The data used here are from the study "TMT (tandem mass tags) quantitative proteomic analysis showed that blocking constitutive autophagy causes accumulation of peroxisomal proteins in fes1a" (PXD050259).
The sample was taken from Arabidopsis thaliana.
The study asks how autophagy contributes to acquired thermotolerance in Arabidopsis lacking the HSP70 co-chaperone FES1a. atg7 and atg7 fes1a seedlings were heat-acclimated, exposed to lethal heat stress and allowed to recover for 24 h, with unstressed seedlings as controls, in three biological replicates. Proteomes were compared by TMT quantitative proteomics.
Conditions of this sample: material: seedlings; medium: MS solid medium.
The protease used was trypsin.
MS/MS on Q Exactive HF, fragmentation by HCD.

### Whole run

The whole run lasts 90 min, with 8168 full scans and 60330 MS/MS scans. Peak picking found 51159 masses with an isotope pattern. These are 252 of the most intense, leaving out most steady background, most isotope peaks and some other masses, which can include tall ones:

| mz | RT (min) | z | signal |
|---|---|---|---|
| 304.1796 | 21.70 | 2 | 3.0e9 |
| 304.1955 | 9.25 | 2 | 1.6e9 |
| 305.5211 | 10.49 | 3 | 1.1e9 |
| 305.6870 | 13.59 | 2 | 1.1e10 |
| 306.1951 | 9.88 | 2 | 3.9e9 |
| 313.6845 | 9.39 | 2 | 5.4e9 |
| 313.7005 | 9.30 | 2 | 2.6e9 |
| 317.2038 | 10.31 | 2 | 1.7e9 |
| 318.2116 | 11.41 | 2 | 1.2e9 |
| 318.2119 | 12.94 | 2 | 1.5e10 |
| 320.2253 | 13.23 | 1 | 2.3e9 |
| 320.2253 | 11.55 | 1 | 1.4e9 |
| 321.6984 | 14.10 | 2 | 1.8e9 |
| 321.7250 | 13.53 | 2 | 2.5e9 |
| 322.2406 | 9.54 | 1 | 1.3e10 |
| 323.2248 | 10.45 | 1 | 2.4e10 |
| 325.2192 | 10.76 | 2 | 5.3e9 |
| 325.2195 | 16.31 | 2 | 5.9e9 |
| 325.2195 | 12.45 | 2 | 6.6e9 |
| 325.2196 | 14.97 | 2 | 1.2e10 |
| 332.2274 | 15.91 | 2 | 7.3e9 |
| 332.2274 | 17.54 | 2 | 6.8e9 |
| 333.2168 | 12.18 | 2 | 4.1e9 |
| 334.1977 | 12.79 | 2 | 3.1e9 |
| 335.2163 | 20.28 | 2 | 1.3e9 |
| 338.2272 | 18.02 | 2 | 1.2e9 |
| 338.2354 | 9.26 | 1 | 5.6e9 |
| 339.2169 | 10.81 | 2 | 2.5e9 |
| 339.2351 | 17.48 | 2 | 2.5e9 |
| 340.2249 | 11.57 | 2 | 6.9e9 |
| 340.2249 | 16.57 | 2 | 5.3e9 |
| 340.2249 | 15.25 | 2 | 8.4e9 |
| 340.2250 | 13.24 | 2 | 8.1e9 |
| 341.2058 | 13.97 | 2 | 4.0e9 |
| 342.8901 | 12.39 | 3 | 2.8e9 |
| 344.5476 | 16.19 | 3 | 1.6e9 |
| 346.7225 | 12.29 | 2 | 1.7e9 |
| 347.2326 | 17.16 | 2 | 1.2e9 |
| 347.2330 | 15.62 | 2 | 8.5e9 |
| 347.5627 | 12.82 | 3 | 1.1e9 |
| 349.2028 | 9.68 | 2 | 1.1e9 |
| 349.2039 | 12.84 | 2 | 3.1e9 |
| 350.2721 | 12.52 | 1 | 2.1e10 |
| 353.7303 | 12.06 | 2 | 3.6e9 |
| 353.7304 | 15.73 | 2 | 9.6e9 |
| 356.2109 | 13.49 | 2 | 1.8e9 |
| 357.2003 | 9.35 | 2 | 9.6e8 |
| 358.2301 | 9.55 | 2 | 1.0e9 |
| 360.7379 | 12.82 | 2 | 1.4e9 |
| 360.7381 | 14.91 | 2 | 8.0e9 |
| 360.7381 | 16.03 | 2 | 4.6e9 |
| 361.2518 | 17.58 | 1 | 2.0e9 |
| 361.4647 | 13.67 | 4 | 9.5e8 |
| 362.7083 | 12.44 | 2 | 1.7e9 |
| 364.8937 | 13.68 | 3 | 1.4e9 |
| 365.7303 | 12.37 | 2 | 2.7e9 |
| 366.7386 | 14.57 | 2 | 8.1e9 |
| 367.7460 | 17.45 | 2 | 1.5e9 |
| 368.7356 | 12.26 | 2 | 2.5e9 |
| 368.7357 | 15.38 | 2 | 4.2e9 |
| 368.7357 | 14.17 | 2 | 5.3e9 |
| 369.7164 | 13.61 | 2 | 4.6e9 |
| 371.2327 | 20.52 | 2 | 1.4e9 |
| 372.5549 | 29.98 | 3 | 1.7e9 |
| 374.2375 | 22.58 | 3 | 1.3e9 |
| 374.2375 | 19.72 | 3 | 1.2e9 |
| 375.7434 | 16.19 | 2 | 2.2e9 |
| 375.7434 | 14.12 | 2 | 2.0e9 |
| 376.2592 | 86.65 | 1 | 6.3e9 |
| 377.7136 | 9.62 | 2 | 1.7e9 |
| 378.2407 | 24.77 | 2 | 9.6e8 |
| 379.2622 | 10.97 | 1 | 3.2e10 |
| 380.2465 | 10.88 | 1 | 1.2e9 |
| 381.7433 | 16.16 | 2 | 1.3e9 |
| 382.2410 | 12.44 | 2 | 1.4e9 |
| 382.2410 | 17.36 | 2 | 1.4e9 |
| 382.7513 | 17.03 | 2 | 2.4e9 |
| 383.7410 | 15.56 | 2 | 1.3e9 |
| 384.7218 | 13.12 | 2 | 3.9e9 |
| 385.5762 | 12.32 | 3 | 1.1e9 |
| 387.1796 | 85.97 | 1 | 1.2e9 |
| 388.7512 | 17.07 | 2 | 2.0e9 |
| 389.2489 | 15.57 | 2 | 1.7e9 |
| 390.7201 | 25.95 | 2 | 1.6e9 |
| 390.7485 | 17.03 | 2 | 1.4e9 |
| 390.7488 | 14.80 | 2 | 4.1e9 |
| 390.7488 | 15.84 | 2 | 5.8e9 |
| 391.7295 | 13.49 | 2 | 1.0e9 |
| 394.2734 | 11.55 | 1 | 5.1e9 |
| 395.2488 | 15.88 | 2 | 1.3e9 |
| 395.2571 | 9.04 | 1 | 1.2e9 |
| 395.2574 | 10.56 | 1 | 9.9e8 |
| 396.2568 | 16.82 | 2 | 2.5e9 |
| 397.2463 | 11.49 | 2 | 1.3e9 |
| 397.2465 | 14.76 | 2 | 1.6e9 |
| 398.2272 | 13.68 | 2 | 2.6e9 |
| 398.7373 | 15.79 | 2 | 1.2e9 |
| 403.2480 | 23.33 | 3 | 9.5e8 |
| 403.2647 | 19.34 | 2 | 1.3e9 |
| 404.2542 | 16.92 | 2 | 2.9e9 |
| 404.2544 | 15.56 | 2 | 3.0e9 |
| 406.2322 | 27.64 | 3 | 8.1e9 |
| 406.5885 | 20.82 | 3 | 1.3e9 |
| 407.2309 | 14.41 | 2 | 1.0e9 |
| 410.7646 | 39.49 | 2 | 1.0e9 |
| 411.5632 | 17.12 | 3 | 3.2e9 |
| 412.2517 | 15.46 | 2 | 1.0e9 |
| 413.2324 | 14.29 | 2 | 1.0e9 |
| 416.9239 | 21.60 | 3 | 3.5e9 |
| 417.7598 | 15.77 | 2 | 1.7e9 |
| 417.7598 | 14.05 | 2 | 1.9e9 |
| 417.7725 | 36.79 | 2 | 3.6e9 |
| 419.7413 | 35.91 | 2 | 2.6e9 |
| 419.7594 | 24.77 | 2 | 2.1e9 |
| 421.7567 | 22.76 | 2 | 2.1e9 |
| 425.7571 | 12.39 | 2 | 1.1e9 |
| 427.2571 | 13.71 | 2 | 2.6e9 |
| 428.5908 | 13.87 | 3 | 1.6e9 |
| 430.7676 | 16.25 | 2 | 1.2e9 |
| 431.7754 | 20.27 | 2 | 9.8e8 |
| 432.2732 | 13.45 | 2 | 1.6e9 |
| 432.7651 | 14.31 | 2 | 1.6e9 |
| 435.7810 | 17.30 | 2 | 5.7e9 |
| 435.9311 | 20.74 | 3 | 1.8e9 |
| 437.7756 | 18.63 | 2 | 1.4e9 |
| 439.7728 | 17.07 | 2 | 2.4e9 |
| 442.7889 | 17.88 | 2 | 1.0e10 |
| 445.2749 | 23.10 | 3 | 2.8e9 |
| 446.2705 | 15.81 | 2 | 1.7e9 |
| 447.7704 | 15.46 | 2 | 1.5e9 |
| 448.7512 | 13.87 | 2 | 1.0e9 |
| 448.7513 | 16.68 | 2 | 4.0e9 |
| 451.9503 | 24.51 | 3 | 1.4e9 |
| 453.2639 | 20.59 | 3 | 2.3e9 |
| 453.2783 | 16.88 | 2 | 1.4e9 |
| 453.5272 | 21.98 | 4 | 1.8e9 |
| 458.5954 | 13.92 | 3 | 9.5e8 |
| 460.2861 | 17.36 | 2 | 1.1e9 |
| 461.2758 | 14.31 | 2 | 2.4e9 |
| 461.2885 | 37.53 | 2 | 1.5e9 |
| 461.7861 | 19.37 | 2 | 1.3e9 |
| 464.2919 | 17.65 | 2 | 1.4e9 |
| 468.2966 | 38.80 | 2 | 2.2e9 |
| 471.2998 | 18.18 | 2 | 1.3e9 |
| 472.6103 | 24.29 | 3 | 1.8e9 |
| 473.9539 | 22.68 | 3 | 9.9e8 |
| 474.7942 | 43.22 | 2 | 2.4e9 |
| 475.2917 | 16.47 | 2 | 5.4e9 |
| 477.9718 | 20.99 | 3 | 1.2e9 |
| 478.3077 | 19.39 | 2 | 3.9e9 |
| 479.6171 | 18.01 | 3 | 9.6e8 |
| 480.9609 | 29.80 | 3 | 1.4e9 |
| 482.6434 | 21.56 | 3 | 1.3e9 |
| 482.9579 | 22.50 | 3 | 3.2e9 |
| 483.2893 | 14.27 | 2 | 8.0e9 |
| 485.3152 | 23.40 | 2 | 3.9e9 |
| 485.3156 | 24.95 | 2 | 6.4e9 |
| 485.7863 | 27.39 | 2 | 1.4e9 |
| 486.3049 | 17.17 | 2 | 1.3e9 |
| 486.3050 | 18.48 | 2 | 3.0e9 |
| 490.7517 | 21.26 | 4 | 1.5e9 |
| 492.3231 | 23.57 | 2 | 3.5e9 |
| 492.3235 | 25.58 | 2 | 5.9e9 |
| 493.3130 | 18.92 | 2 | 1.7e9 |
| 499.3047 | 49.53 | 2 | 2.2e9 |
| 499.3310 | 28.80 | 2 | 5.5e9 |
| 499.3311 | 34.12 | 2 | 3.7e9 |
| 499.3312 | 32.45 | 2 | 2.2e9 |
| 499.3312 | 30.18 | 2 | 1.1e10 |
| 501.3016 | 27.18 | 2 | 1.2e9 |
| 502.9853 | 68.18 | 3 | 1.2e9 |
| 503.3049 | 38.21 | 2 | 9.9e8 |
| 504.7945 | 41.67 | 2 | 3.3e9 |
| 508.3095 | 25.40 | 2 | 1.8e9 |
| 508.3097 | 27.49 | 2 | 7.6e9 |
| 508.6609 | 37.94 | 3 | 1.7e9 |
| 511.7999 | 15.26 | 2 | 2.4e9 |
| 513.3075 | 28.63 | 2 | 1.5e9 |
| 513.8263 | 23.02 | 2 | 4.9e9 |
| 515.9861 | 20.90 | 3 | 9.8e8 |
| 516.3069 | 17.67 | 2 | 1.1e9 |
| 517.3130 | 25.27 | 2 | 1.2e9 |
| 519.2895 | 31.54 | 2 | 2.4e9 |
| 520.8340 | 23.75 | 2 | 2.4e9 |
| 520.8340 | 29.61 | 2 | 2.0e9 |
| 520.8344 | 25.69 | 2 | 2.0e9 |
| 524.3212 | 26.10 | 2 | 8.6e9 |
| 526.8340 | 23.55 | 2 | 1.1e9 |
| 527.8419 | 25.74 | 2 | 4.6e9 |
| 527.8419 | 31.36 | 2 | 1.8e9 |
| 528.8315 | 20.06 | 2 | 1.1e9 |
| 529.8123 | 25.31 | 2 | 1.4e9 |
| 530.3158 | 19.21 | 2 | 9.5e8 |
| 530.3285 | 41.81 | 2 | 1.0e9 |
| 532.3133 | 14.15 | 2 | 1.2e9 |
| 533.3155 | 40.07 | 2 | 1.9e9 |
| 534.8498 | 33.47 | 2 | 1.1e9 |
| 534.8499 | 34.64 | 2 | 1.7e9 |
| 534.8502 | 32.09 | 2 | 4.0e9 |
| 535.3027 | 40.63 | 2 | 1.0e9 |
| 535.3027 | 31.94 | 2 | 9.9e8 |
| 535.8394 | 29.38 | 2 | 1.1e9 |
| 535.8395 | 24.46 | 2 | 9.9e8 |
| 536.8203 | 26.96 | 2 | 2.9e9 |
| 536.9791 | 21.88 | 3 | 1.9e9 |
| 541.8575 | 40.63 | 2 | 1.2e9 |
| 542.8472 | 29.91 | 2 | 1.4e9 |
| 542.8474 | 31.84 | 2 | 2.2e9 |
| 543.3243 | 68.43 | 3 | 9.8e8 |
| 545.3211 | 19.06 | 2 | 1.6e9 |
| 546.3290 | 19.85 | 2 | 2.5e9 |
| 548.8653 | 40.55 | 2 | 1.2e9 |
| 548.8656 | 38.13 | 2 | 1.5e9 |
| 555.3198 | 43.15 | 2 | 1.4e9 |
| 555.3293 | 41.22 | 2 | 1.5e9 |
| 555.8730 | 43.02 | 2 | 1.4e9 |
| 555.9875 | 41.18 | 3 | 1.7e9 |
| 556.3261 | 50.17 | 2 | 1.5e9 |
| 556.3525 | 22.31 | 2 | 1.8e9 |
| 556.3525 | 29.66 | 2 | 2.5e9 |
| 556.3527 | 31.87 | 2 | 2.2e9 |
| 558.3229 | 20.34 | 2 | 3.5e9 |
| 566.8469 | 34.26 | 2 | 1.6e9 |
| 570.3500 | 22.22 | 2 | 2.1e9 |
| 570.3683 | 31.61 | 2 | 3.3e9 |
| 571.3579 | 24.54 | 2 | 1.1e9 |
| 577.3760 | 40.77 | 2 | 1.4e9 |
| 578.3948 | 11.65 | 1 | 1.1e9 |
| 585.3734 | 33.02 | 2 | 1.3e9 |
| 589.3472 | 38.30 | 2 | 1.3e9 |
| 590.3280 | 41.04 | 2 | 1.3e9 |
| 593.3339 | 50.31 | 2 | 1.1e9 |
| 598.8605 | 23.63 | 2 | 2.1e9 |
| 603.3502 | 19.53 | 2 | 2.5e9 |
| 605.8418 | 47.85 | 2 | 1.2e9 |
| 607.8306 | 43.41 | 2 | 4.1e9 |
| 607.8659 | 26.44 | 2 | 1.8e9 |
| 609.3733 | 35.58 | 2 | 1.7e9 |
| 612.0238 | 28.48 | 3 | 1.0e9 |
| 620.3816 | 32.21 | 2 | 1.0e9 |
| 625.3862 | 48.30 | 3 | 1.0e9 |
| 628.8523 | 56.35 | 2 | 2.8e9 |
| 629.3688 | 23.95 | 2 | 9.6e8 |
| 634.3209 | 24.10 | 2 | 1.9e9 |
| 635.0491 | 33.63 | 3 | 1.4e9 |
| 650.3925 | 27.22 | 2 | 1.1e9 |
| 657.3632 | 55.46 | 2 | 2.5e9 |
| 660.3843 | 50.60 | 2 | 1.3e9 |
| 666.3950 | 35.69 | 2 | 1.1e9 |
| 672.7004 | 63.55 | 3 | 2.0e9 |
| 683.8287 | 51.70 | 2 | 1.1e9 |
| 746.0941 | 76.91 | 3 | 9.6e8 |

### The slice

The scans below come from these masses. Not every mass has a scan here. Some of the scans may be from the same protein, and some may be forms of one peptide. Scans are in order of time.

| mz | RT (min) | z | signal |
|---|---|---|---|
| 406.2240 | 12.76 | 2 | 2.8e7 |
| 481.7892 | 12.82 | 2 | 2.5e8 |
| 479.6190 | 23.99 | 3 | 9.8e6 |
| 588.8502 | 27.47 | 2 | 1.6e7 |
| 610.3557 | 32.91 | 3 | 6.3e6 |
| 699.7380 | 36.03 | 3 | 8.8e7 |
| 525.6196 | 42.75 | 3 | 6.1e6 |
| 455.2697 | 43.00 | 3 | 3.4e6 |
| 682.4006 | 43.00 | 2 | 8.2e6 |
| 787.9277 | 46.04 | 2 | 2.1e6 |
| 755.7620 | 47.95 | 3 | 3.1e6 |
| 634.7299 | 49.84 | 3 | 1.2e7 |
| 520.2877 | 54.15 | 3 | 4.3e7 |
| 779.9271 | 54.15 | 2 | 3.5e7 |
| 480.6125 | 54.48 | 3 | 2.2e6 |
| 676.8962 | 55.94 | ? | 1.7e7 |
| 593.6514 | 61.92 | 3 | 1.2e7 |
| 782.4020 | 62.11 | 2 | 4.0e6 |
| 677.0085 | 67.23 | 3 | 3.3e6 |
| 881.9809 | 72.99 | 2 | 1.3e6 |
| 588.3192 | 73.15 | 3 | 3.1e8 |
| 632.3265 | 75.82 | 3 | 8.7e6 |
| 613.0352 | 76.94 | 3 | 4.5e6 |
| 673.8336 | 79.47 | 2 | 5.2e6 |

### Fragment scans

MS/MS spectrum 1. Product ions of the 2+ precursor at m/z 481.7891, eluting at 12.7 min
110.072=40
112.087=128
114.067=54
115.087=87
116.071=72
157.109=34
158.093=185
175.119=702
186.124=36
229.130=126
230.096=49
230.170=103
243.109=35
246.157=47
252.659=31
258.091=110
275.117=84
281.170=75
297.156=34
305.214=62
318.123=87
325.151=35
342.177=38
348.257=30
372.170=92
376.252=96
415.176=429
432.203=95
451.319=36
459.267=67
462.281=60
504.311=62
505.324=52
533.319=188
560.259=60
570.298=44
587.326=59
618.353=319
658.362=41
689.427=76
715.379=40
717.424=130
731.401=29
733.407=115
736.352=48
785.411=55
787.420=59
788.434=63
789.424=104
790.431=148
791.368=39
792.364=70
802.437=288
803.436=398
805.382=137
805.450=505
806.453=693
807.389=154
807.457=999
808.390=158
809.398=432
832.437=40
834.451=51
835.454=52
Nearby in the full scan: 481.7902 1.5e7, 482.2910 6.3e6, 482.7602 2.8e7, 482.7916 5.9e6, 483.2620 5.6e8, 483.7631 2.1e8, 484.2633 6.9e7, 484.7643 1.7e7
Peak assignments:
- 175.119: y1 +R
- 246.157: y2 +A
- 459.267: y5 +GGV
- 587.326: y6 +Q
- 376.252: b1 +(tmtpro)-A
- 504.311: b2 +Q
- 618.353: b4 +GG
- 717.424: b5 +V
- 157.109: y1-18
- 158.093: y1-17
- 229.130: y2-17
- 570.298: y6-17
- 348.257: a1
- 689.427: a5
- 243.109: internal QGG
- 342.177: internal QGGV
- 112.087: Imm-R-17
- 305.214: whole tag
Proposed sequence: (tmtpro)-AQGGVAR
Probability: 0.99
Close rivals: nothing close
Source protein: Pyridoxal 5'-phosphate synthase subunit PDX1.1 (PDX11, O80448) (or a close relative)

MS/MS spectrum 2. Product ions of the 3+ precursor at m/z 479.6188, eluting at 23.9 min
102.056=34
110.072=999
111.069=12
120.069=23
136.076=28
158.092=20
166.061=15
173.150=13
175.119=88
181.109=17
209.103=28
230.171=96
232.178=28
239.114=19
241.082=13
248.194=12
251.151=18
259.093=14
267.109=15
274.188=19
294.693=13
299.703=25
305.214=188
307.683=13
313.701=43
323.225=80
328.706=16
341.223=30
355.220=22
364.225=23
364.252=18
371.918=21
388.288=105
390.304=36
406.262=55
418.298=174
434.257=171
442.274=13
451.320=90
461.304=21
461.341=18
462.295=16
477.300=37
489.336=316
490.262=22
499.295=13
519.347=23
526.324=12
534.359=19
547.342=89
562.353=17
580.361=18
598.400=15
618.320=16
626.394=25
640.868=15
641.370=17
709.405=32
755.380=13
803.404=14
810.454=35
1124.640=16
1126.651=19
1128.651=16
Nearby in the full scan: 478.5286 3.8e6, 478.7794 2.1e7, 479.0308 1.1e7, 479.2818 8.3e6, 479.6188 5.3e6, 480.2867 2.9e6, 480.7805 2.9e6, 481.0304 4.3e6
Peak assignments:
- 709.405: y3 +K(tmtpro)EE
- 810.454: y4 +T
- 418.298: b1 +(tmtpro)-L
- 489.336: b2 +A
- 626.394: b3 +H
- 313.701: b3^2+
- 364.225: b4^2+ +T
- 259.093: y2-18
- 355.220: b4-18^2+
- 390.304: a1
- 461.341: a2
- 598.400: a3
- 181.109: internal AH-28
- 209.103: internal AH
- 239.114: internal HT
- 534.359: internal TK(tmtpro)
- 562.353: internal K(tmtpro)E
- 102.056: Imm-E
- 110.072: Imm-H
- 305.214: whole tag
Proposed sequence: (tmtpro)-LAHTK(tmtpro)EE isolated at M+1
Probability: 0.70
Close rivals: (tmtpro)-LATHEEK(tmtpro) isolated at M+1, probability 0.10; anything else, probability 0.20
Source protein: Transmembrane protein 18 (TMEM18, F4HUY1), if the peptide is right

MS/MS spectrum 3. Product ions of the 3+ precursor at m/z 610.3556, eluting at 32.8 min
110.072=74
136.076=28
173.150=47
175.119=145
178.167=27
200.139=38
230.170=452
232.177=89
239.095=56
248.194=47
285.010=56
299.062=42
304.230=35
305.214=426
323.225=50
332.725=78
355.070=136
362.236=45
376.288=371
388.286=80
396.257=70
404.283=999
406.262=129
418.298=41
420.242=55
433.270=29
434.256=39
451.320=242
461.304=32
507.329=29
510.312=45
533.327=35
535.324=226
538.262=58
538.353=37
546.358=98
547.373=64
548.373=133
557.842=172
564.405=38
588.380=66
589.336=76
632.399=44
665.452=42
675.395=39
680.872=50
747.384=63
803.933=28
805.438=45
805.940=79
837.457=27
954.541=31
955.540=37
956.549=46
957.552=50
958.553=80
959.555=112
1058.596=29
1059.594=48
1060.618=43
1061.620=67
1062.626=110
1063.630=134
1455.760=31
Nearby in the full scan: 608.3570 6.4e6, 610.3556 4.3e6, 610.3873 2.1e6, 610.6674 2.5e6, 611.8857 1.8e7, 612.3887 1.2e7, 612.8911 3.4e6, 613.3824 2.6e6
Peak assignments: no ion series assigned
Proposed sequence: no peptide assigned

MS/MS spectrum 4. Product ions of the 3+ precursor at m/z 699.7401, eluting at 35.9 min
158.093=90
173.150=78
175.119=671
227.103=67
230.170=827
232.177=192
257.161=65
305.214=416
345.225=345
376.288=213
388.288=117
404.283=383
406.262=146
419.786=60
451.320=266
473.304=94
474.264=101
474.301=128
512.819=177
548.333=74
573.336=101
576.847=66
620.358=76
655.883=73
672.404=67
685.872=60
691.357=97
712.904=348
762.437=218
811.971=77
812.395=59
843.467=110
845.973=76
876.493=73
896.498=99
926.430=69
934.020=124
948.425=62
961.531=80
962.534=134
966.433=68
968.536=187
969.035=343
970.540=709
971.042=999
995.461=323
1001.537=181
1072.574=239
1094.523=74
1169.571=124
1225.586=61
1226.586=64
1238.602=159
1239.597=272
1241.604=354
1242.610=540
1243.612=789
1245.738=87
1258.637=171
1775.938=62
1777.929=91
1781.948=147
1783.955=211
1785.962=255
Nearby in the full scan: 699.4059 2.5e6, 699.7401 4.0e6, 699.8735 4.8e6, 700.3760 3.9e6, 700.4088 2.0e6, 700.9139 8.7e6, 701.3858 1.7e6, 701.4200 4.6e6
Peak assignments:
- 175.119: y1 +R
- 345.225: y3 +AV
- 474.264: y4 +E
- 573.336: y5 +V
- 672.404: y6 +V
- 843.467: y8 +GN
- 1001.537: y10 +GT
- 1072.574: y11 +A
- 1258.637: y13 +GE
- 845.973: y14^2+ +K(tmtpro)
- 406.262: b1 +(tmtpro)-T
- 419.786: b2^2+ +K(tmtpro)
- 512.819: b4^2+ +GE
- 548.333: b5^2+ +A
- 576.847: b6^2+ +G
- 655.883: b8^2+ +TG
- 712.904: b9^2+ +N
- 762.437: b10^2+ +V
- 811.971: b11^2+ +V
- 876.493: b12^2+ +E
- 158.093: y1-17
- 257.161: y2-17
- 1241.604: y13-17
- 305.214: whole tag
- 1242.610: y13-17 iso1
- 1243.612: y13-17 iso2
Proposed sequence: (tmtpro)-TK(tmtpro)GEAGTGNVVEAVR isolated at M+1
Probability: 0.99
Close rivals: nothing close
Source protein: Pyridoxal 5'-phosphate synthase subunit PDX1.1 (PDX11, O80448)

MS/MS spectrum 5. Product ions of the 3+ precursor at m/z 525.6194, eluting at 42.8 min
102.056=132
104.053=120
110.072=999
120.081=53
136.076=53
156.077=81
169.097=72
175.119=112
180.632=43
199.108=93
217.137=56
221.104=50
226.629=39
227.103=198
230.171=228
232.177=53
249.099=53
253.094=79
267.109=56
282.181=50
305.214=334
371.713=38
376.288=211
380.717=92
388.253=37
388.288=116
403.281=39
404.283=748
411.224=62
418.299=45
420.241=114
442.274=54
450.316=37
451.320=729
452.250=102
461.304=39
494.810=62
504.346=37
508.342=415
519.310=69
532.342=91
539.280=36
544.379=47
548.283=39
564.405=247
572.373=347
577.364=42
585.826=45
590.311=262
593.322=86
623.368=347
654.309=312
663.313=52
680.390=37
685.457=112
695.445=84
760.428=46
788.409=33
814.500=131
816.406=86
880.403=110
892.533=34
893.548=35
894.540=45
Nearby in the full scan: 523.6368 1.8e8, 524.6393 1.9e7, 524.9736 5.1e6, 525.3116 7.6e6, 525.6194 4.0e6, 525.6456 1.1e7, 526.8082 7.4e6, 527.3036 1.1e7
Peak assignments:
- 451.320: y1 +K(tmtpro)
- 564.405: y2 +I
- 695.445: y3 +M
- 452.250: b1 +(tmtpro)-M(ox)
- 539.280: b2 +S
- 654.309: b3 +D
- 880.403: b5 +PE
- 590.311: b3-64
- 816.406: b5-64
- 102.056: Imm-E
- 104.053: Imm-M
- 305.214: whole tag
Proposed sequence: (tmtpro)-M(ox)SDPEMIK(tmtpro)
Probability: 0.99
Close rivals: nothing close
Source protein: Pyridoxal 5'-phosphate synthase subunit PDX1.1 (PDX11, O80448)

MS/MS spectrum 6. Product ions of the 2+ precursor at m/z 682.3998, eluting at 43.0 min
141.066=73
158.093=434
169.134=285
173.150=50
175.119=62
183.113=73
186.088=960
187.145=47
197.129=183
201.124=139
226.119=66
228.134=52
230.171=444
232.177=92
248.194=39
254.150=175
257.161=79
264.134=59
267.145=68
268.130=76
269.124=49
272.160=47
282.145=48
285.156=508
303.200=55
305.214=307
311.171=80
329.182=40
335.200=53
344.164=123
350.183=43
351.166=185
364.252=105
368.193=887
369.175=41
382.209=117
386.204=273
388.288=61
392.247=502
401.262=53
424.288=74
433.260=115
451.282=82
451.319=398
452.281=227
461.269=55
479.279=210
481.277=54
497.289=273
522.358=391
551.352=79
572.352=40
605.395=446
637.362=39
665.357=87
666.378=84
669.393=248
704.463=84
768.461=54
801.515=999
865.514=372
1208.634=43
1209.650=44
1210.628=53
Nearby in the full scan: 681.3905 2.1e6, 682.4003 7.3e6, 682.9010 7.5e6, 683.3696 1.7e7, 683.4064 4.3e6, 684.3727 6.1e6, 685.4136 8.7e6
Peak assignments:
- 451.319: y1 +K(tmtpro)
- 522.358: y2 +A
- 669.393: y3 +M(ox)
- 768.461: y4 +V
- 865.514: y5 +P
- 433.260: y5^2+
- 186.088: b2 +NA
- 285.156: b3 +V
- 386.204: b4 +T
- 605.395: y3-64
- 704.463: y4-64
- 801.515: y5-64
- 401.262: y5-64^2+
- 267.145: b3-18
- 268.130: b3-17
- 368.193: b4-18
- 369.175: b4-17
- 481.277: b5-18
- 158.093: a2
- 257.161: a3
- 169.134: internal PV-28
- 183.113: internal VT-18
- 197.129: internal PV
- 201.124: internal VT
- 254.150: internal AVT-18
- 272.160: internal AVT
- 344.164: internal PVM(ox)
- 305.214: whole tag
Proposed sequence: NAVTIPVM(ox)AK(tmtpro)
Probability: 0.99
Close rivals: nothing close
Source protein: Pyridoxal 5'-phosphate synthase subunit PDX1.1 (PDX11, O80448)

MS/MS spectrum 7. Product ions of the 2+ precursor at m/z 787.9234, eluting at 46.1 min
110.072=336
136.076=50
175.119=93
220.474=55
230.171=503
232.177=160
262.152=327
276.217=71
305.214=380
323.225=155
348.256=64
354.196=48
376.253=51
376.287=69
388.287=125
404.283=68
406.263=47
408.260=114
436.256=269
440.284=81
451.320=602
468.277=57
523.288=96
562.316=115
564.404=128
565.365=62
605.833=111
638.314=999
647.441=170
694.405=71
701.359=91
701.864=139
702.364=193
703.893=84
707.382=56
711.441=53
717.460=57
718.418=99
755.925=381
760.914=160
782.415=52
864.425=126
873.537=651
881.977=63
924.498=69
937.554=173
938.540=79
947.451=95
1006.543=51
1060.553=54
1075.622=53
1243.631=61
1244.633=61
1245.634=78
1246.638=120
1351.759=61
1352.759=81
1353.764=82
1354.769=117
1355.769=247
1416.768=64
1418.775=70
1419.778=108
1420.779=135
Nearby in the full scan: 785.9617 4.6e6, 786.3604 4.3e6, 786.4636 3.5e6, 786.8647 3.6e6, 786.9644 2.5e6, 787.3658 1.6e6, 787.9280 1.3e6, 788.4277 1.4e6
Peak assignments:
- 451.320: y1 +K(tmtpro)
- 564.404: y2 +I
- 711.441: y3 +M(ox)
- 436.256: b1 +(tmtpro)-M
- 523.288: b2 +S
- 638.314: b3 +D
- 647.441: y3-64
- 873.537: y5-64
- 947.451: b6-64
- 408.260: a1
- 755.925: p-64^2+
- 305.214: whole tag
Proposed sequence: (tmtpro)-MSDPEM(ox)IK(tmtpro)
Probability: 0.99
Close rivals: nothing close
Source protein: Pyridoxal 5'-phosphate synthase subunit PDX1.1 (PDX11, O80448)

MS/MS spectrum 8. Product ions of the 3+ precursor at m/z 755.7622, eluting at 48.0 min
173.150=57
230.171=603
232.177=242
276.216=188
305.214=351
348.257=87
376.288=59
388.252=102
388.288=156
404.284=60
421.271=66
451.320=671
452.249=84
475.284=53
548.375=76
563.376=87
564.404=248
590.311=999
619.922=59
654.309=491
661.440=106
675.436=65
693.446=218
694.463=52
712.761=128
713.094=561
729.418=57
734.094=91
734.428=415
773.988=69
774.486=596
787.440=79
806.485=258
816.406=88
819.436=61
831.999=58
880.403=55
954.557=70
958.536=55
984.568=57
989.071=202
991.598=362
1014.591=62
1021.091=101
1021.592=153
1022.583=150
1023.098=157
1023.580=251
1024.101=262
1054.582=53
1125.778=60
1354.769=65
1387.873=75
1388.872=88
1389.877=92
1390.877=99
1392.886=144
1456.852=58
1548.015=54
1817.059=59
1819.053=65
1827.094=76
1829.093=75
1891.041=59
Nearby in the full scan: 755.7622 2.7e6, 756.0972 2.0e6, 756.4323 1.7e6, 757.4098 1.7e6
Against scan 5, this peptide measures about 690.43 Da heavier. Recurring here: that scan's b1, b3, b5, y1 and y2.
Peak assignments:
- 451.320: y1 +K(tmtpro)
- 564.404: y2 +I
- 693.446: y3 +E
- 563.376: y4^2+ +K(tmtpro)
- 619.922: y5^2+ +I
- 806.485: y8^2+ +PEM(ox)
- 452.249: b1 +(tmtpro)-M(ox)
- 654.309: b3 +SD
- 880.403: b5 +PE
- 675.436: y3-18
- 774.486: y8-64^2+
- 475.284: b2-64
- 590.311: b3-64
- 816.406: b5-64
- 734.428: p-64^3+
- 305.214: whole tag
Proposed sequence: (tmtpro)-M(ox)SDPEM(ox)IK(tmtpro)EIK(tmtpro)
Probability: 0.99
Close rivals: nothing close
Source protein: Pyridoxal 5'-phosphate synthase subunit PDX1.1 (PDX11, O80448)

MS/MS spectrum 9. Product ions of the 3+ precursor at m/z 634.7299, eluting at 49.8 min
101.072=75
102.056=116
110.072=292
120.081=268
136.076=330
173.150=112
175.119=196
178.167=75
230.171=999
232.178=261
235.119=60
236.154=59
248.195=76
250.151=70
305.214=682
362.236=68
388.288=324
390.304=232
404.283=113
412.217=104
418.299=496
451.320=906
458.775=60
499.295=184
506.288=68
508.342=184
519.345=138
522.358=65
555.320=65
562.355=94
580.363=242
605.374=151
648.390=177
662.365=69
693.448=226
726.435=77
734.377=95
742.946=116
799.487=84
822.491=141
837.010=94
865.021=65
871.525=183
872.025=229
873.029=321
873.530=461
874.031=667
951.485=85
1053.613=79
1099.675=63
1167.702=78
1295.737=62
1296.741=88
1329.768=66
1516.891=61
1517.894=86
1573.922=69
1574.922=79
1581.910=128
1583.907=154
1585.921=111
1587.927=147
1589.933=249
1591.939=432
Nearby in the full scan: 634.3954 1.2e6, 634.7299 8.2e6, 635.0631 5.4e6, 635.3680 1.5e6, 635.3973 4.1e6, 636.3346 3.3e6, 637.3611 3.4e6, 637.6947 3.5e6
Peak assignments:
- 451.320: y1 +K(tmtpro)
- 580.363: y2 +E
- 693.448: y3 +L
- 822.491: y4 +E
- 742.946: y7^2+ +TEK(tmtpro)
- 418.299: b1 +(tmtpro)-L
- 519.345: b2 +T
- 648.390: b3 +E
- 605.374: b5^2+ +K(tmtpro)E
- 726.435: b7^2+ +LE
- 562.355: y2-18
- 390.304: a1
- 102.056: Imm-E
- 305.214: whole tag
Proposed sequence: (tmtpro)-LTEK(tmtpro)ELEK(tmtpro)
Probability: 0.99
Close rivals: nothing close
Source protein: Pinoresinol reductase 2 (PRR2, Q9SVP6)

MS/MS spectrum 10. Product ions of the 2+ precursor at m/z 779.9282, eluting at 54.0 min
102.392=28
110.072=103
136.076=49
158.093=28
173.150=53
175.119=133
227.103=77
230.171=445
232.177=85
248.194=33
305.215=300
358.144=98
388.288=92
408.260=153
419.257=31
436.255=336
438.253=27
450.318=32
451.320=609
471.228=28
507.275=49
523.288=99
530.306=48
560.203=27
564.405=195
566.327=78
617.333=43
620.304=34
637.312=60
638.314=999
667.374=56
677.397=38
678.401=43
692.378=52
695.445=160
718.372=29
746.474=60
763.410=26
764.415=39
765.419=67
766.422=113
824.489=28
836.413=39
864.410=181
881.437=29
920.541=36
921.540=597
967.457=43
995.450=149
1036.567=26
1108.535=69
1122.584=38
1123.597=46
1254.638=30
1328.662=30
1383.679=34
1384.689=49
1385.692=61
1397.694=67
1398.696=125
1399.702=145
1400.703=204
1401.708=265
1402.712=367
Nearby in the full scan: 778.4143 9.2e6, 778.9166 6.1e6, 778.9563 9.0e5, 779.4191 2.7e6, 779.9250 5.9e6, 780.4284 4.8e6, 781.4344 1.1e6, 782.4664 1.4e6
Against scan 7, the neutral mass is about 15.99 Da lighter. Recurring here: scan 7's b1, b2, b3, y1 and y2. Moved by the same mass: that scan's y3 to 695.445.
Peak assignments:
- 451.320: y1 +K(tmtpro)
- 564.405: y2 +I
- 695.445: y3 +M
- 824.489: y4 +E
- 921.540: y5 +P
- 1036.567: y6 +D
- 1123.597: y7 +S
- 436.255: b1 +(tmtpro)-M
- 523.288: b2 +S
- 638.314: b3 +D
- 864.410: b5 +PE
- 995.450: b6 +M
- 1108.535: b7 +I
- 620.304: b3-18
- 408.260: a1
- 836.413: a5
- 967.457: a6
- 227.103: internal PE
- 358.144: internal PEM
- 471.228: internal PEMI
- 305.215: whole tag
Proposed sequence: (tmtpro)-MSDPEMIK(tmtpro)
Probability: 0.99
Close rivals: nothing close
Source protein: Pyridoxal 5'-phosphate synthase subunit PDX1.1 (PDX11, O80448)

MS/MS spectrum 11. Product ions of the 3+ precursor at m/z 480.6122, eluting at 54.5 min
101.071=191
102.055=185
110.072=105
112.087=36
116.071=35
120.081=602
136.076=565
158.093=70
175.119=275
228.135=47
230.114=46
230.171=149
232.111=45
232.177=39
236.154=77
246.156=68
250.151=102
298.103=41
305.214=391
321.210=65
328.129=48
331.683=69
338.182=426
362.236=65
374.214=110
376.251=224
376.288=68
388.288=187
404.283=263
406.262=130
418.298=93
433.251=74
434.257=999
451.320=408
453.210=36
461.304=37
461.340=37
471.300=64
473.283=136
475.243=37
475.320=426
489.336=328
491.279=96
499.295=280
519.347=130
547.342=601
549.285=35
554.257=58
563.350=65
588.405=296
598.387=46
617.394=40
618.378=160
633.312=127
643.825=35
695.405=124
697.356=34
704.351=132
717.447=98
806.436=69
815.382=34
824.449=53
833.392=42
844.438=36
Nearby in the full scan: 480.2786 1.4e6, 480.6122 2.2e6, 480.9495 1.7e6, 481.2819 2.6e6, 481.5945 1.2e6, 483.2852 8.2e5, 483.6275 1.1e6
Peak assignments:
- 175.119: y1 +R
- 338.182: y2 +Y
- 453.210: y3 +N(deam)
- 554.257: y4 +T
- 376.251: b1 +(tmtpro)-A
- 489.336: b2 +I
- 588.405: b3 +V
- 158.093: y1-17
- 461.340: a2
- 101.071: Imm-Q
- 112.087: Imm-R-17
- 136.076: Imm-Y
- 305.214: whole tag
Proposed sequence: (tmtpro)-AIVQAVTN(deam)YR
Probability: 0.99
Close rivals: nothing close
Source protein: Pyridoxal 5'-phosphate synthase subunit PDX1.1 (PDX11, O80448)

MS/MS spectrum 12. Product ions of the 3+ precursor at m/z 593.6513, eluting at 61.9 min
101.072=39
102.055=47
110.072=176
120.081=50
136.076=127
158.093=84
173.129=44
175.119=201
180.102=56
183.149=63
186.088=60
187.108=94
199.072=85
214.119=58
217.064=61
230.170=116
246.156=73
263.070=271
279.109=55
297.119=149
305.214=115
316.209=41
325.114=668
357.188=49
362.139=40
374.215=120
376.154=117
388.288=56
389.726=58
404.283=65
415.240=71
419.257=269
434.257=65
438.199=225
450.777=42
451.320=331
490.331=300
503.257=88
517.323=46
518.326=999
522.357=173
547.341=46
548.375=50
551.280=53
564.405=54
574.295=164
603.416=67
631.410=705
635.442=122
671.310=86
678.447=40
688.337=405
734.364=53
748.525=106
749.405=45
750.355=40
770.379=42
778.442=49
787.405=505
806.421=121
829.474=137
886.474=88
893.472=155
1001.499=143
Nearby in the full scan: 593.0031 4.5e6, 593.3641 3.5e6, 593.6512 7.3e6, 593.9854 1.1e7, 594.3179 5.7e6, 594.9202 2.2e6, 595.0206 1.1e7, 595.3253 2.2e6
Peak assignments:
- 175.119: y1 +R
- 246.156: y2 +A
- 374.215: y3 +Q
- 503.257: y4 +E
- 574.295: y5 +A
- 688.337: y6 +N
- 787.405: y7 +V
- 886.474: y8 +V
- 1001.499: y9 +D
- 419.257: b2 +(tmtpro)-GG
- 518.326: b3 +V
- 631.410: b4 +I
- 778.442: b5 +M(ox)
- 893.472: b6 +D
- 158.093: y1-17
- 357.188: y3-17
- 671.310: y6-17
- 770.379: y7-17
- 829.474: b6-64
- 490.331: a3
- 603.416: a4
- 186.088: internal NA
- 214.119: internal VN
- 263.070: internal M(ox)D
- 362.139: internal M(ox)DV
- 376.154: internal IM(ox)D
- 101.072: Imm-Q
- 102.055: Imm-E
- 305.214: whole tag
Proposed sequence: (tmtpro)-GGVIM(ox)DVVNAEQAR
Probability: 0.99
Close rivals: nothing close
Source protein: Pyridoxal 5'-phosphate synthase subunit PDX1.1 (PDX11, O80448) (or a close relative)

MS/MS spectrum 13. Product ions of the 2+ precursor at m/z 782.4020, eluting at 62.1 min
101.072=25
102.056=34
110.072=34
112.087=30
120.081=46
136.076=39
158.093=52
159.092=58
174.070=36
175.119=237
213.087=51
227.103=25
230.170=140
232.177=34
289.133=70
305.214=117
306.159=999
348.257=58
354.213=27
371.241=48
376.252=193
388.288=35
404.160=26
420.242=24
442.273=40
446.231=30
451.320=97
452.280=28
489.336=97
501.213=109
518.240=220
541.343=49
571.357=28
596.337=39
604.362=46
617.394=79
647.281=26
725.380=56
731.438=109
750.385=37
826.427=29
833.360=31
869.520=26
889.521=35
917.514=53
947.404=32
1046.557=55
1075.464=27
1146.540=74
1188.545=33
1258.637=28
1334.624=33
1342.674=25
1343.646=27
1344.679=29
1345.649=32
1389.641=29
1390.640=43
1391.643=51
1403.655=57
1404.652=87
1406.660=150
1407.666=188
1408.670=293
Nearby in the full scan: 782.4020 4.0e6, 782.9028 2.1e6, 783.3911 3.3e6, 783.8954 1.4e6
Peak assignments:
- 175.119: y1 +R
- 306.159: y2 +M
- 518.240: y4 +PD
- 647.281: y5 +E
- 833.360: y6 +W
- 947.404: y7 +N
- 1075.464: y8 +Q
- 1188.545: y9 +L
- 376.252: b1 +(tmtpro)-A
- 489.336: b2 +L
- 617.394: b3 +Q
- 731.438: b4 +N
- 917.514: b5 +W
- 1046.557: b6 +E
- 1258.637: b8 +PD
- 158.093: y1-17
- 289.133: y2-17
- 404.160: y3-17
- 501.213: y4-17
- 348.257: a1
- 889.521: a5
- 213.087: internal PD
- 227.103: internal EP
- 101.072: Imm-Q
- 102.056: Imm-E
- 112.087: Imm-R-17
- 159.092: Imm-W
- 305.214: whole tag
Proposed sequence: (tmtpro)-ALQNWEPDMR
Probability: 0.99
Close rivals: nothing close
Source protein: Small ribosomal subunit protein uS9m (RPS9M, Q8L6Z4)

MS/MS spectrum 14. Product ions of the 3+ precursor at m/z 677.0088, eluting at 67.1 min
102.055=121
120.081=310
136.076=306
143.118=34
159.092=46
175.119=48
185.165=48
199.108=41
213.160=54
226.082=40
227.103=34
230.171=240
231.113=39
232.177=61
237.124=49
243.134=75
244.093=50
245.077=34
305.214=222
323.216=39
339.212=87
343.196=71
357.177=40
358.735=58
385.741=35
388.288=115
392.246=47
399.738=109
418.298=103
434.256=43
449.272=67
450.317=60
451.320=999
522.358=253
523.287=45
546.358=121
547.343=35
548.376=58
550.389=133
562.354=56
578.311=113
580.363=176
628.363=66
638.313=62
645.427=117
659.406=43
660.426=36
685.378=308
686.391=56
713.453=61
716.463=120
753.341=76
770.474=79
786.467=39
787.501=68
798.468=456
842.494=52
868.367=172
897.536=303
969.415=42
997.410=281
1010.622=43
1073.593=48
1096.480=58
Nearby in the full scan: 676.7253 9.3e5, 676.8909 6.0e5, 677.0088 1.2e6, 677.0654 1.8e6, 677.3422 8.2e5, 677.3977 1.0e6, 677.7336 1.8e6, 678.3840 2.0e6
Peak assignments:
- 451.320: y1 +K(tmtpro)
- 522.358: y2 +A
- 786.467: y4 +TY
- 392.246: b1 +(tmtpro)-S
- 523.287: b2 +M
- 638.313: b3 +D
- 753.341: b4 +D
- 868.367: b5 +D
- 997.410: b6 +E
- 1096.480: b7 +V
- 969.415: a6
- 102.055: Imm-E
- 120.081: Imm-F
- 136.076: Imm-Y
- 305.214: whole tag
Proposed sequence: (tmtpro)-SMDDDEVFTYAK(tmtpro)
Probability: 0.99
Close rivals: nothing close
Source protein: Pyridoxal 5'-phosphate synthase subunit PDX1.1 (PDX11, O80448)

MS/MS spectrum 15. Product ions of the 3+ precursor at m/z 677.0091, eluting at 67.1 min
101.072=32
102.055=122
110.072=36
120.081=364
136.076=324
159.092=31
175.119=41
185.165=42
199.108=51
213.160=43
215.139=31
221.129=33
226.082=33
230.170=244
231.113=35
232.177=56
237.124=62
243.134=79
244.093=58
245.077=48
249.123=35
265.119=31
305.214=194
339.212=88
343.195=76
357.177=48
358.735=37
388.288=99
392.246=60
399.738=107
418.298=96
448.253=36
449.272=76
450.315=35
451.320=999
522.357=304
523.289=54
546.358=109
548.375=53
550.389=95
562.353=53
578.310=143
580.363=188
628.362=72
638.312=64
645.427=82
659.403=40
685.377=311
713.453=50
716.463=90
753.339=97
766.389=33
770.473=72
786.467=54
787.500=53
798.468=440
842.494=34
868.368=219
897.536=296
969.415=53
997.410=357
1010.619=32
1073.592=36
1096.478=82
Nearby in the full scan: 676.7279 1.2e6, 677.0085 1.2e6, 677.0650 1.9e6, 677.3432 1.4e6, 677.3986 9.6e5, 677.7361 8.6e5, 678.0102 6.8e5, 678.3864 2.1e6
The same precursor as scan 14 and at about the same time. Shared peaks include scan 14's b3, b4, b5, b6, b7, y1, y2 and y4.
Peak assignments:
- 451.320: y1 +K(tmtpro)
- 522.357: y2 +A
- 786.467: y4 +TY
- 392.246: b1 +(tmtpro)-S
- 523.289: b2 +M
- 638.312: b3 +D
- 753.339: b4 +D
- 868.368: b5 +D
- 997.410: b6 +E
- 1096.478: b7 +V
- 969.415: a6
- 221.129: internal FT-28
- 231.113: internal FT-18
- 237.124: internal TY-28
- 245.077: internal DE
- 249.123: internal FT
- 265.119: internal TY
- 102.055: Imm-E
- 120.081: Imm-F
- 136.076: Imm-Y
- 305.214: whole tag
Proposed sequence: (tmtpro)-SMDDDEVFTYAK(tmtpro)
Probability: 0.99
Close rivals: nothing close
Source protein: Pyridoxal 5'-phosphate synthase subunit PDX1.1 (PDX11, O80448)

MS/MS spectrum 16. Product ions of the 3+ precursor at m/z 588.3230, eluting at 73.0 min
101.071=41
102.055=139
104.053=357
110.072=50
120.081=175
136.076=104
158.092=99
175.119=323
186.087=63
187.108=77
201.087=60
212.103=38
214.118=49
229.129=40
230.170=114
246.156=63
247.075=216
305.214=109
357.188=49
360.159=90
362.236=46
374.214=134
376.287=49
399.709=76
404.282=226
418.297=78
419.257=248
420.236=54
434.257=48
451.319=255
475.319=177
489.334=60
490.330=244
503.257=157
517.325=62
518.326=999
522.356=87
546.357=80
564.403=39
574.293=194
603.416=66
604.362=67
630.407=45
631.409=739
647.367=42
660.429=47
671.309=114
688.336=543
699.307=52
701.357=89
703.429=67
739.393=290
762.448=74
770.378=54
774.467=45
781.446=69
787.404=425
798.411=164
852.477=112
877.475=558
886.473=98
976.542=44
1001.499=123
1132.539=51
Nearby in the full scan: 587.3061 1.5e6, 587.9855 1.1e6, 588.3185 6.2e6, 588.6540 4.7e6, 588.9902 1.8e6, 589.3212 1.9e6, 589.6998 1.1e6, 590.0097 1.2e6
Compared with scan 12, the neutral mass is about 15.98 Da lighter. Recurring here: scan 12's y2, y3, y4, y5, y6, y7, y8 and y9. Moved by the same mass: that scan's b5 to 762.448, b6 to 877.475.
Peak assignments:
- 175.119: y1 +R
- 246.156: y2 +A
- 374.214: y3 +Q
- 503.257: y4 +E
- 574.293: y5 +A
- 688.336: y6 +N
- 787.404: y7 +V
- 886.473: y8 +V
- 1001.499: y9 +D
- 1132.539: y10 +M
- 701.357: y13^2+ +GVI
- 362.236: b1 +(tmtpro)-G
- 419.257: b2 +G
- 518.326: b3 +V
- 631.409: b4 +I
- 762.448: b5 +M
- 877.475: b6 +D
- 976.542: b7 +V
- 158.092: y1-17
- 229.129: y2-17
- 357.188: y3-17
- 671.309: y6-17
- 770.378: y7-17
- 490.330: a3
- 603.416: a4
- 186.087: internal NA
- 201.087: internal AE
- 214.118: internal VN
- 247.075: internal MD
- 360.159: internal IMD
- 101.071: Imm-Q
- 102.055: Imm-E
- 104.053: Imm-M
- 305.214: whole tag
Proposed sequence: (tmtpro)-GGVIMDVVNAEQAR
Probability: 0.99
Close rivals: nothing close
Source protein: Pyridoxal 5'-phosphate synthase subunit PDX1.1 (PDX11, O80448) (or a close relative)

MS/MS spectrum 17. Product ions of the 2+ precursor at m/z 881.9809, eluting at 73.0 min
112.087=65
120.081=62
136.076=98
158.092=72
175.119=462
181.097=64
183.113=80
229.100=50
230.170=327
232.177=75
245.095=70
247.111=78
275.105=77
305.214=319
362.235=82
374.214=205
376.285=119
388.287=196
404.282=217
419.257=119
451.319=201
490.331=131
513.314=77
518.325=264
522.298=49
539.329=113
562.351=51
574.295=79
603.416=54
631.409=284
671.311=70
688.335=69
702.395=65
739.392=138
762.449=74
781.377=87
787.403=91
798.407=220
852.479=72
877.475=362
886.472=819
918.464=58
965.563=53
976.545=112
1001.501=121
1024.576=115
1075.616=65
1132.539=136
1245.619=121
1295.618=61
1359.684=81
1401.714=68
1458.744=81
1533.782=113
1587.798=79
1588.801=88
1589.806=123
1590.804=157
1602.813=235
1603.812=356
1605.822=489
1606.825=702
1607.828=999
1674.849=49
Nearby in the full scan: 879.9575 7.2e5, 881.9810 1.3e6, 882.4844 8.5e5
The same neutral mass as scan 16, in a different charge state and at about the same time. Recurring here: that scan's y1, y3, y5, y6, y7, y8, y9 and y10.
Peak assignments:
- 175.119: y1 +R
- 374.214: y3 +QA
- 574.295: y5 +AE
- 688.335: y6 +N
- 787.403: y7 +V
- 886.472: y8 +V
- 1001.501: y9 +D
- 1132.539: y10 +M
- 1245.619: y11 +I
- 1401.714: y13 +GV
- 362.235: b1 +(tmtpro)-G
- 419.257: b2 +G
- 518.325: b3 +V
- 631.409: b4 +I
- 762.449: b5 +M
- 877.475: b6 +D
- 976.545: b7 +V
- 1075.616: b8 +V
- 158.092: y1-17
- 671.311: y6-17
- 490.331: a3
- 603.416: a4
- 112.087: Imm-R-17
- 305.214: whole tag
Proposed sequence: (tmtpro)-GGVIMDVVNAEQAR
Probability: 0.99
Close rivals: nothing close
Source protein: Pyridoxal 5'-phosphate synthase subunit PDX1.1 (PDX11, O80448) (or a close relative)

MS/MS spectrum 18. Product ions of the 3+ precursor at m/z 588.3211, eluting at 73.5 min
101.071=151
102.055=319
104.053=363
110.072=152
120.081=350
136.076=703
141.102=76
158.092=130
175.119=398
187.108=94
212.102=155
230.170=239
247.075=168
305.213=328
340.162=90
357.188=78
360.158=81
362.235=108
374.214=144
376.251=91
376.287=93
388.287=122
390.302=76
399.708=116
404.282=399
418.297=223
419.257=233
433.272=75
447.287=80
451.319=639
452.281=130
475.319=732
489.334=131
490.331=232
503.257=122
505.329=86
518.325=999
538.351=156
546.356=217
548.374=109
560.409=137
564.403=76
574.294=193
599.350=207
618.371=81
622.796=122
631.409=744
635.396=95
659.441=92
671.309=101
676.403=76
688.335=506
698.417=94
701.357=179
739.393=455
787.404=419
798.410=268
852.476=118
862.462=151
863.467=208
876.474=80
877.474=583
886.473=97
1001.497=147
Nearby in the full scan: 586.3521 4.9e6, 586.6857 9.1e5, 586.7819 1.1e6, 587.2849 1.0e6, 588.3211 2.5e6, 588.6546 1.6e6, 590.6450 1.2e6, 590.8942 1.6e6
The same precursor as scan 16. Shared peaks include scan 16's y3, y4, y5, y6, y7, y8, y9 and y13^2+.
Peak assignments:
- 175.119: y1 +R
- 374.214: y3 +QA
- 503.257: y4 +E
- 574.294: y5 +A
- 688.335: y6 +N
- 787.404: y7 +V
- 886.473: y8 +V
- 1001.497: y9 +D
- 701.357: y13^2+
- 362.235: b1 +(tmtpro)-G
- 419.257: b2 +G
- 518.325: b3 +V
- 631.409: b4 +I
- 877.474: b6 +MD
- 158.092: y1-17
- 357.188: y3-17
- 671.309: y6-17
- 490.331: a3
- 247.075: internal MD
- 360.158: internal IMD
- 101.071: Imm-Q
- 102.055: Imm-E
- 104.053: Imm-M
- 305.213: whole tag
Proposed sequence: (tmtpro)-GGVIMDVVNAEQAR
Probability: 0.99
Close rivals: nothing close
Source protein: Pyridoxal 5'-phosphate synthase subunit PDX1.1 (PDX11, O80448) (or a close relative)

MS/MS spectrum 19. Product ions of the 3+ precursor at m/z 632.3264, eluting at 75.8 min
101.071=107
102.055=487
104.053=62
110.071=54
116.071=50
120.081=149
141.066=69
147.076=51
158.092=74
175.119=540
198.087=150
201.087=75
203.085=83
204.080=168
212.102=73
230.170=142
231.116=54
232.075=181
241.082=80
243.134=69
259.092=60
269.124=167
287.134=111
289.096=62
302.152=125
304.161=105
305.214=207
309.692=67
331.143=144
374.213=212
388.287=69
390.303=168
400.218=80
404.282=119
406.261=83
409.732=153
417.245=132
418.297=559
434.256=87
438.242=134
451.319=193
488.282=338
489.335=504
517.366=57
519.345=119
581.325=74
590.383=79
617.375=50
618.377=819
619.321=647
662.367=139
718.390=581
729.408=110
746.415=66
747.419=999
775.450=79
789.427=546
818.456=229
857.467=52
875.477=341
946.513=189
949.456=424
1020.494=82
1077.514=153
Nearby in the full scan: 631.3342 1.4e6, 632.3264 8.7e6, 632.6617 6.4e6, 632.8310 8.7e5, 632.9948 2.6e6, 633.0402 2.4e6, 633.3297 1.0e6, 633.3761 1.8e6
Peak assignments:
- 175.119: y1 +R
- 304.161: y2 +E
- 417.245: y3 +L
- 488.282: y4 +A
- 619.321: y5 +M
- 718.390: y6 +V
- 789.427: y7 +A
- 949.456: y8 +C(cam)
- 1020.494: y9 +A
- 1077.514: y10 +G
- 418.297: b1 +(tmtpro)-I
- 489.335: b2 +A
- 618.377: b3 +E
- 747.419: b4 +E
- 818.456: b5 +A
- 875.477: b6 +G
- 946.513: b7 +A
- 158.092: y1-17
- 287.134: y2-17
- 400.218: y3-17
- 729.408: b4-18
- 857.467: b6-18
- 390.303: a1
- 590.383: a3
- 201.087: internal AE
- 203.085: internal MA
- 204.080: internal AC(cam)-28
- 231.116: internal VM
- 232.075: internal AC(cam)
- 241.082: internal EE-18
- 243.134: internal LE
- 259.092: internal EE
- 289.096: internal GAC(cam)
- 302.152: internal AVM
- 331.143: internal C(cam)AV
- 102.055: Imm-E
- 104.053: Imm-M
- 305.214: whole tag
Proposed sequence: (tmtpro)-IAEEAGAC(cam)AVMALER
Probability: 0.99
Close rivals: nothing close
Source protein: Pyridoxal 5'-phosphate synthase subunit PDX1.1 (PDX11, O80448) (or a close relative)

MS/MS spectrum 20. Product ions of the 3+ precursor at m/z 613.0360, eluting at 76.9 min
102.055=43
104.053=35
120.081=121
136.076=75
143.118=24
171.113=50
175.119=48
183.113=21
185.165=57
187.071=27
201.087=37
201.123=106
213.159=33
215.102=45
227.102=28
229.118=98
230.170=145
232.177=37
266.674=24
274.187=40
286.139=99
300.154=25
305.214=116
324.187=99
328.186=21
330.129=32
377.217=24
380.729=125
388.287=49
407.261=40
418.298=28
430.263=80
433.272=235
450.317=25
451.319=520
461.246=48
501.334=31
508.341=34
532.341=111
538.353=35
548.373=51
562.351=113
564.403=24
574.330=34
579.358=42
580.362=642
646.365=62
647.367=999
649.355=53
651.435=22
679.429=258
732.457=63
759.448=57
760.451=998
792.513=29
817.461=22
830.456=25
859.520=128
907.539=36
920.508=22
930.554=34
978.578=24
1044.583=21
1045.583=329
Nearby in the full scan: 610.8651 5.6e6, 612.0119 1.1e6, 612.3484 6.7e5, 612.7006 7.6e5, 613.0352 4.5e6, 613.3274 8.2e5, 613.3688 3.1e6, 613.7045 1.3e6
Peak assignments:
- 451.319: y1 +K(tmtpro)
- 580.362: y2 +E
- 679.429: y3 +V
- 792.513: y4 +L
- 907.539: y5 +D
- 978.578: y6 +A
- 433.272: b1 +(tmtpro)-Q
- 532.341: b2 +V
- 647.367: b3 +D
- 760.451: b4 +L
- 859.520: b5 +V
- 930.554: b6 +A
- 1045.583: b7 +D
- 562.351: y2-18
- 732.457: a4
- 143.118: internal VA-28
- 171.113: internal VA
- 185.165: internal LV-28
- 187.071: internal AD
- 201.123: internal DL-28
- 213.159: internal LV
- 215.102: internal VD
- 229.118: internal DL
- 286.139: internal VAD
- 300.154: internal ADL
- 328.186: internal VDL
- 102.055: Imm-E
- 305.214: whole tag
Proposed sequence: (tmtpro)-QVDLVADLVEK(tmtpro)
Probability: 0.99
Close rivals: nothing close
Source protein: Transmembrane protein 18 (TMEM18, F4HUY1)

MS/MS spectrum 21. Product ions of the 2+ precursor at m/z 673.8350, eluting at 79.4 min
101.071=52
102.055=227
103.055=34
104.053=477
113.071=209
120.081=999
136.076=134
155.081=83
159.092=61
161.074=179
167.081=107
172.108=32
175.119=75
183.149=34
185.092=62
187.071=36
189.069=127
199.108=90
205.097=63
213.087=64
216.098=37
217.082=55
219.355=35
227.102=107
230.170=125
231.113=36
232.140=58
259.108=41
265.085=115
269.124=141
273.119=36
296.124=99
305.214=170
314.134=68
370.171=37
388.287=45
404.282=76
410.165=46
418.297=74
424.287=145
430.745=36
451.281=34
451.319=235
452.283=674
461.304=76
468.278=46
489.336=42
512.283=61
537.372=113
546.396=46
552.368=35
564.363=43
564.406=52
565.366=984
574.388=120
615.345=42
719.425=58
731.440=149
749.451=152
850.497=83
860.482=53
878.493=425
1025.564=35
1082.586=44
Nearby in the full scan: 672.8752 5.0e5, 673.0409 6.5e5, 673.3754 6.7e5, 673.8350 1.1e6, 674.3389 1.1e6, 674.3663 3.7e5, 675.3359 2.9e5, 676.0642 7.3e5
Peak assignments:
- 265.085: y2 +MD
- 452.283: b1 +(tmtpro)-F
- 565.366: b2 +L
- 749.451: b4 +PS
- 878.493: b5 +E
- 1025.564: b6 +F
- 1082.586: b7 +G
- 731.440: b4-18
- 860.482: b5-18
- 424.287: a1
- 537.372: a2
- 850.497: a5
- 161.074: internal GM-28
- 167.081: internal PS-18
- 185.092: internal PS
- 189.069: internal GM
- 205.097: internal FG
- 217.082: internal SE
- 296.124: internal PSE-18
- 314.134: internal PSE
- 102.055: Imm-E
- 104.053: Imm-M
- 120.081: Imm-F
- 305.214: whole tag
Proposed sequence: (tmtpro)-FLPSEFGMD
Probability: 0.99
Close rivals: nothing close
Source protein: Pinoresinol reductase 2 (PRR2, Q9SVP6) (or a close relative)

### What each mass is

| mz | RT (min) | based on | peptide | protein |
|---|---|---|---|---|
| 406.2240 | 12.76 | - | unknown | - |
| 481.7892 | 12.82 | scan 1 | (tmtpro)-AQGGVAR | PDX11 (or a close relative) |
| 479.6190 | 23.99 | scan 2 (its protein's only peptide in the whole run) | (tmtpro)-LAHTK(tmtpro)EE isolated at M+1 (uncertain) | TMEM18, if the peptide is right (rests on one peptide) |
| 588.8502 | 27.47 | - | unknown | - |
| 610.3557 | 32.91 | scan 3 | unknown | - |
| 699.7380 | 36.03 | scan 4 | (tmtpro)-TK(tmtpro)GEAGTGNVVEAVR isolated at M+1 | PDX11 |
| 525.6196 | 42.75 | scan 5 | (tmtpro)-M(ox)SDPEMIK(tmtpro) | PDX11 |
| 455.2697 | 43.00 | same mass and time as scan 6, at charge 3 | NAVTIPVM(ox)AK(tmtpro) | PDX11 |
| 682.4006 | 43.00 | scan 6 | NAVTIPVM(ox)AK(tmtpro) | PDX11 |
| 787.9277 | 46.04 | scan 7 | (tmtpro)-MSDPEM(ox)IK(tmtpro) | PDX11 |
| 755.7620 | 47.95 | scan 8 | (tmtpro)-M(ox)SDPEM(ox)IK(tmtpro)EIK(tmtpro) | PDX11 |
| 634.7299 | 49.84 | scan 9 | (tmtpro)-LTEK(tmtpro)ELEK(tmtpro) | PRR2 |
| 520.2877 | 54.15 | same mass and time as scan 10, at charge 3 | (tmtpro)-MSDPEMIK(tmtpro) | PDX11 |
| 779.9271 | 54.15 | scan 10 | (tmtpro)-MSDPEMIK(tmtpro) | PDX11 |
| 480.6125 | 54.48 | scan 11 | (tmtpro)-AIVQAVTN(deam)YR | PDX11 |
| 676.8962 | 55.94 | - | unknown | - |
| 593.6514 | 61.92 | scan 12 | (tmtpro)-GGVIM(ox)DVVNAEQAR | PDX11 (or a close relative) |
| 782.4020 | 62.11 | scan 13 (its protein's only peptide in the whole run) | (tmtpro)-ALQNWEPDMR | RPS9M (rests on one peptide) |
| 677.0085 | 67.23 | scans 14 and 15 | (tmtpro)-SMDDDEVFTYAK(tmtpro) | PDX11 |
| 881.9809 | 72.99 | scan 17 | (tmtpro)-GGVIMDVVNAEQAR | PDX11 (or a close relative) |
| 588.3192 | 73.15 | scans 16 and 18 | (tmtpro)-GGVIMDVVNAEQAR | PDX11 (or a close relative) |
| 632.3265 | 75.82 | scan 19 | (tmtpro)-IAEEAGAC(cam)AVMALER | PDX11 (or a close relative) |
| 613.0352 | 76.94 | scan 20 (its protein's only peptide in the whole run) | (tmtpro)-QVDLVADLVEK(tmtpro) | TMEM18 (rests on one peptide) |
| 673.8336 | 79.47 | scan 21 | (tmtpro)-FLPSEFGMD | PRR2 (or a close relative) |

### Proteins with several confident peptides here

- Scans 1, 4, 5, 6, 7, 8, 10, 11, 12, 14, 15, 16, 17, 18 and 19: 9 peptides of Pyridoxal 5'-phosphate synthase subunit PDX1.1 (PDX11, O80448). These scans cover residues 36-64, 71-98, 165-179, 193-204 and 267-276 of its 309 residues. 3 of the peptides could also come from a close relative.
- Scans 9 and 21: 2 peptides of Pinoresinol reductase 2 (PRR2, Q9SVP6). These scans cover residues 118-126 and 244-251 of its 317 residues. 1 of the peptides could also come from a close relative.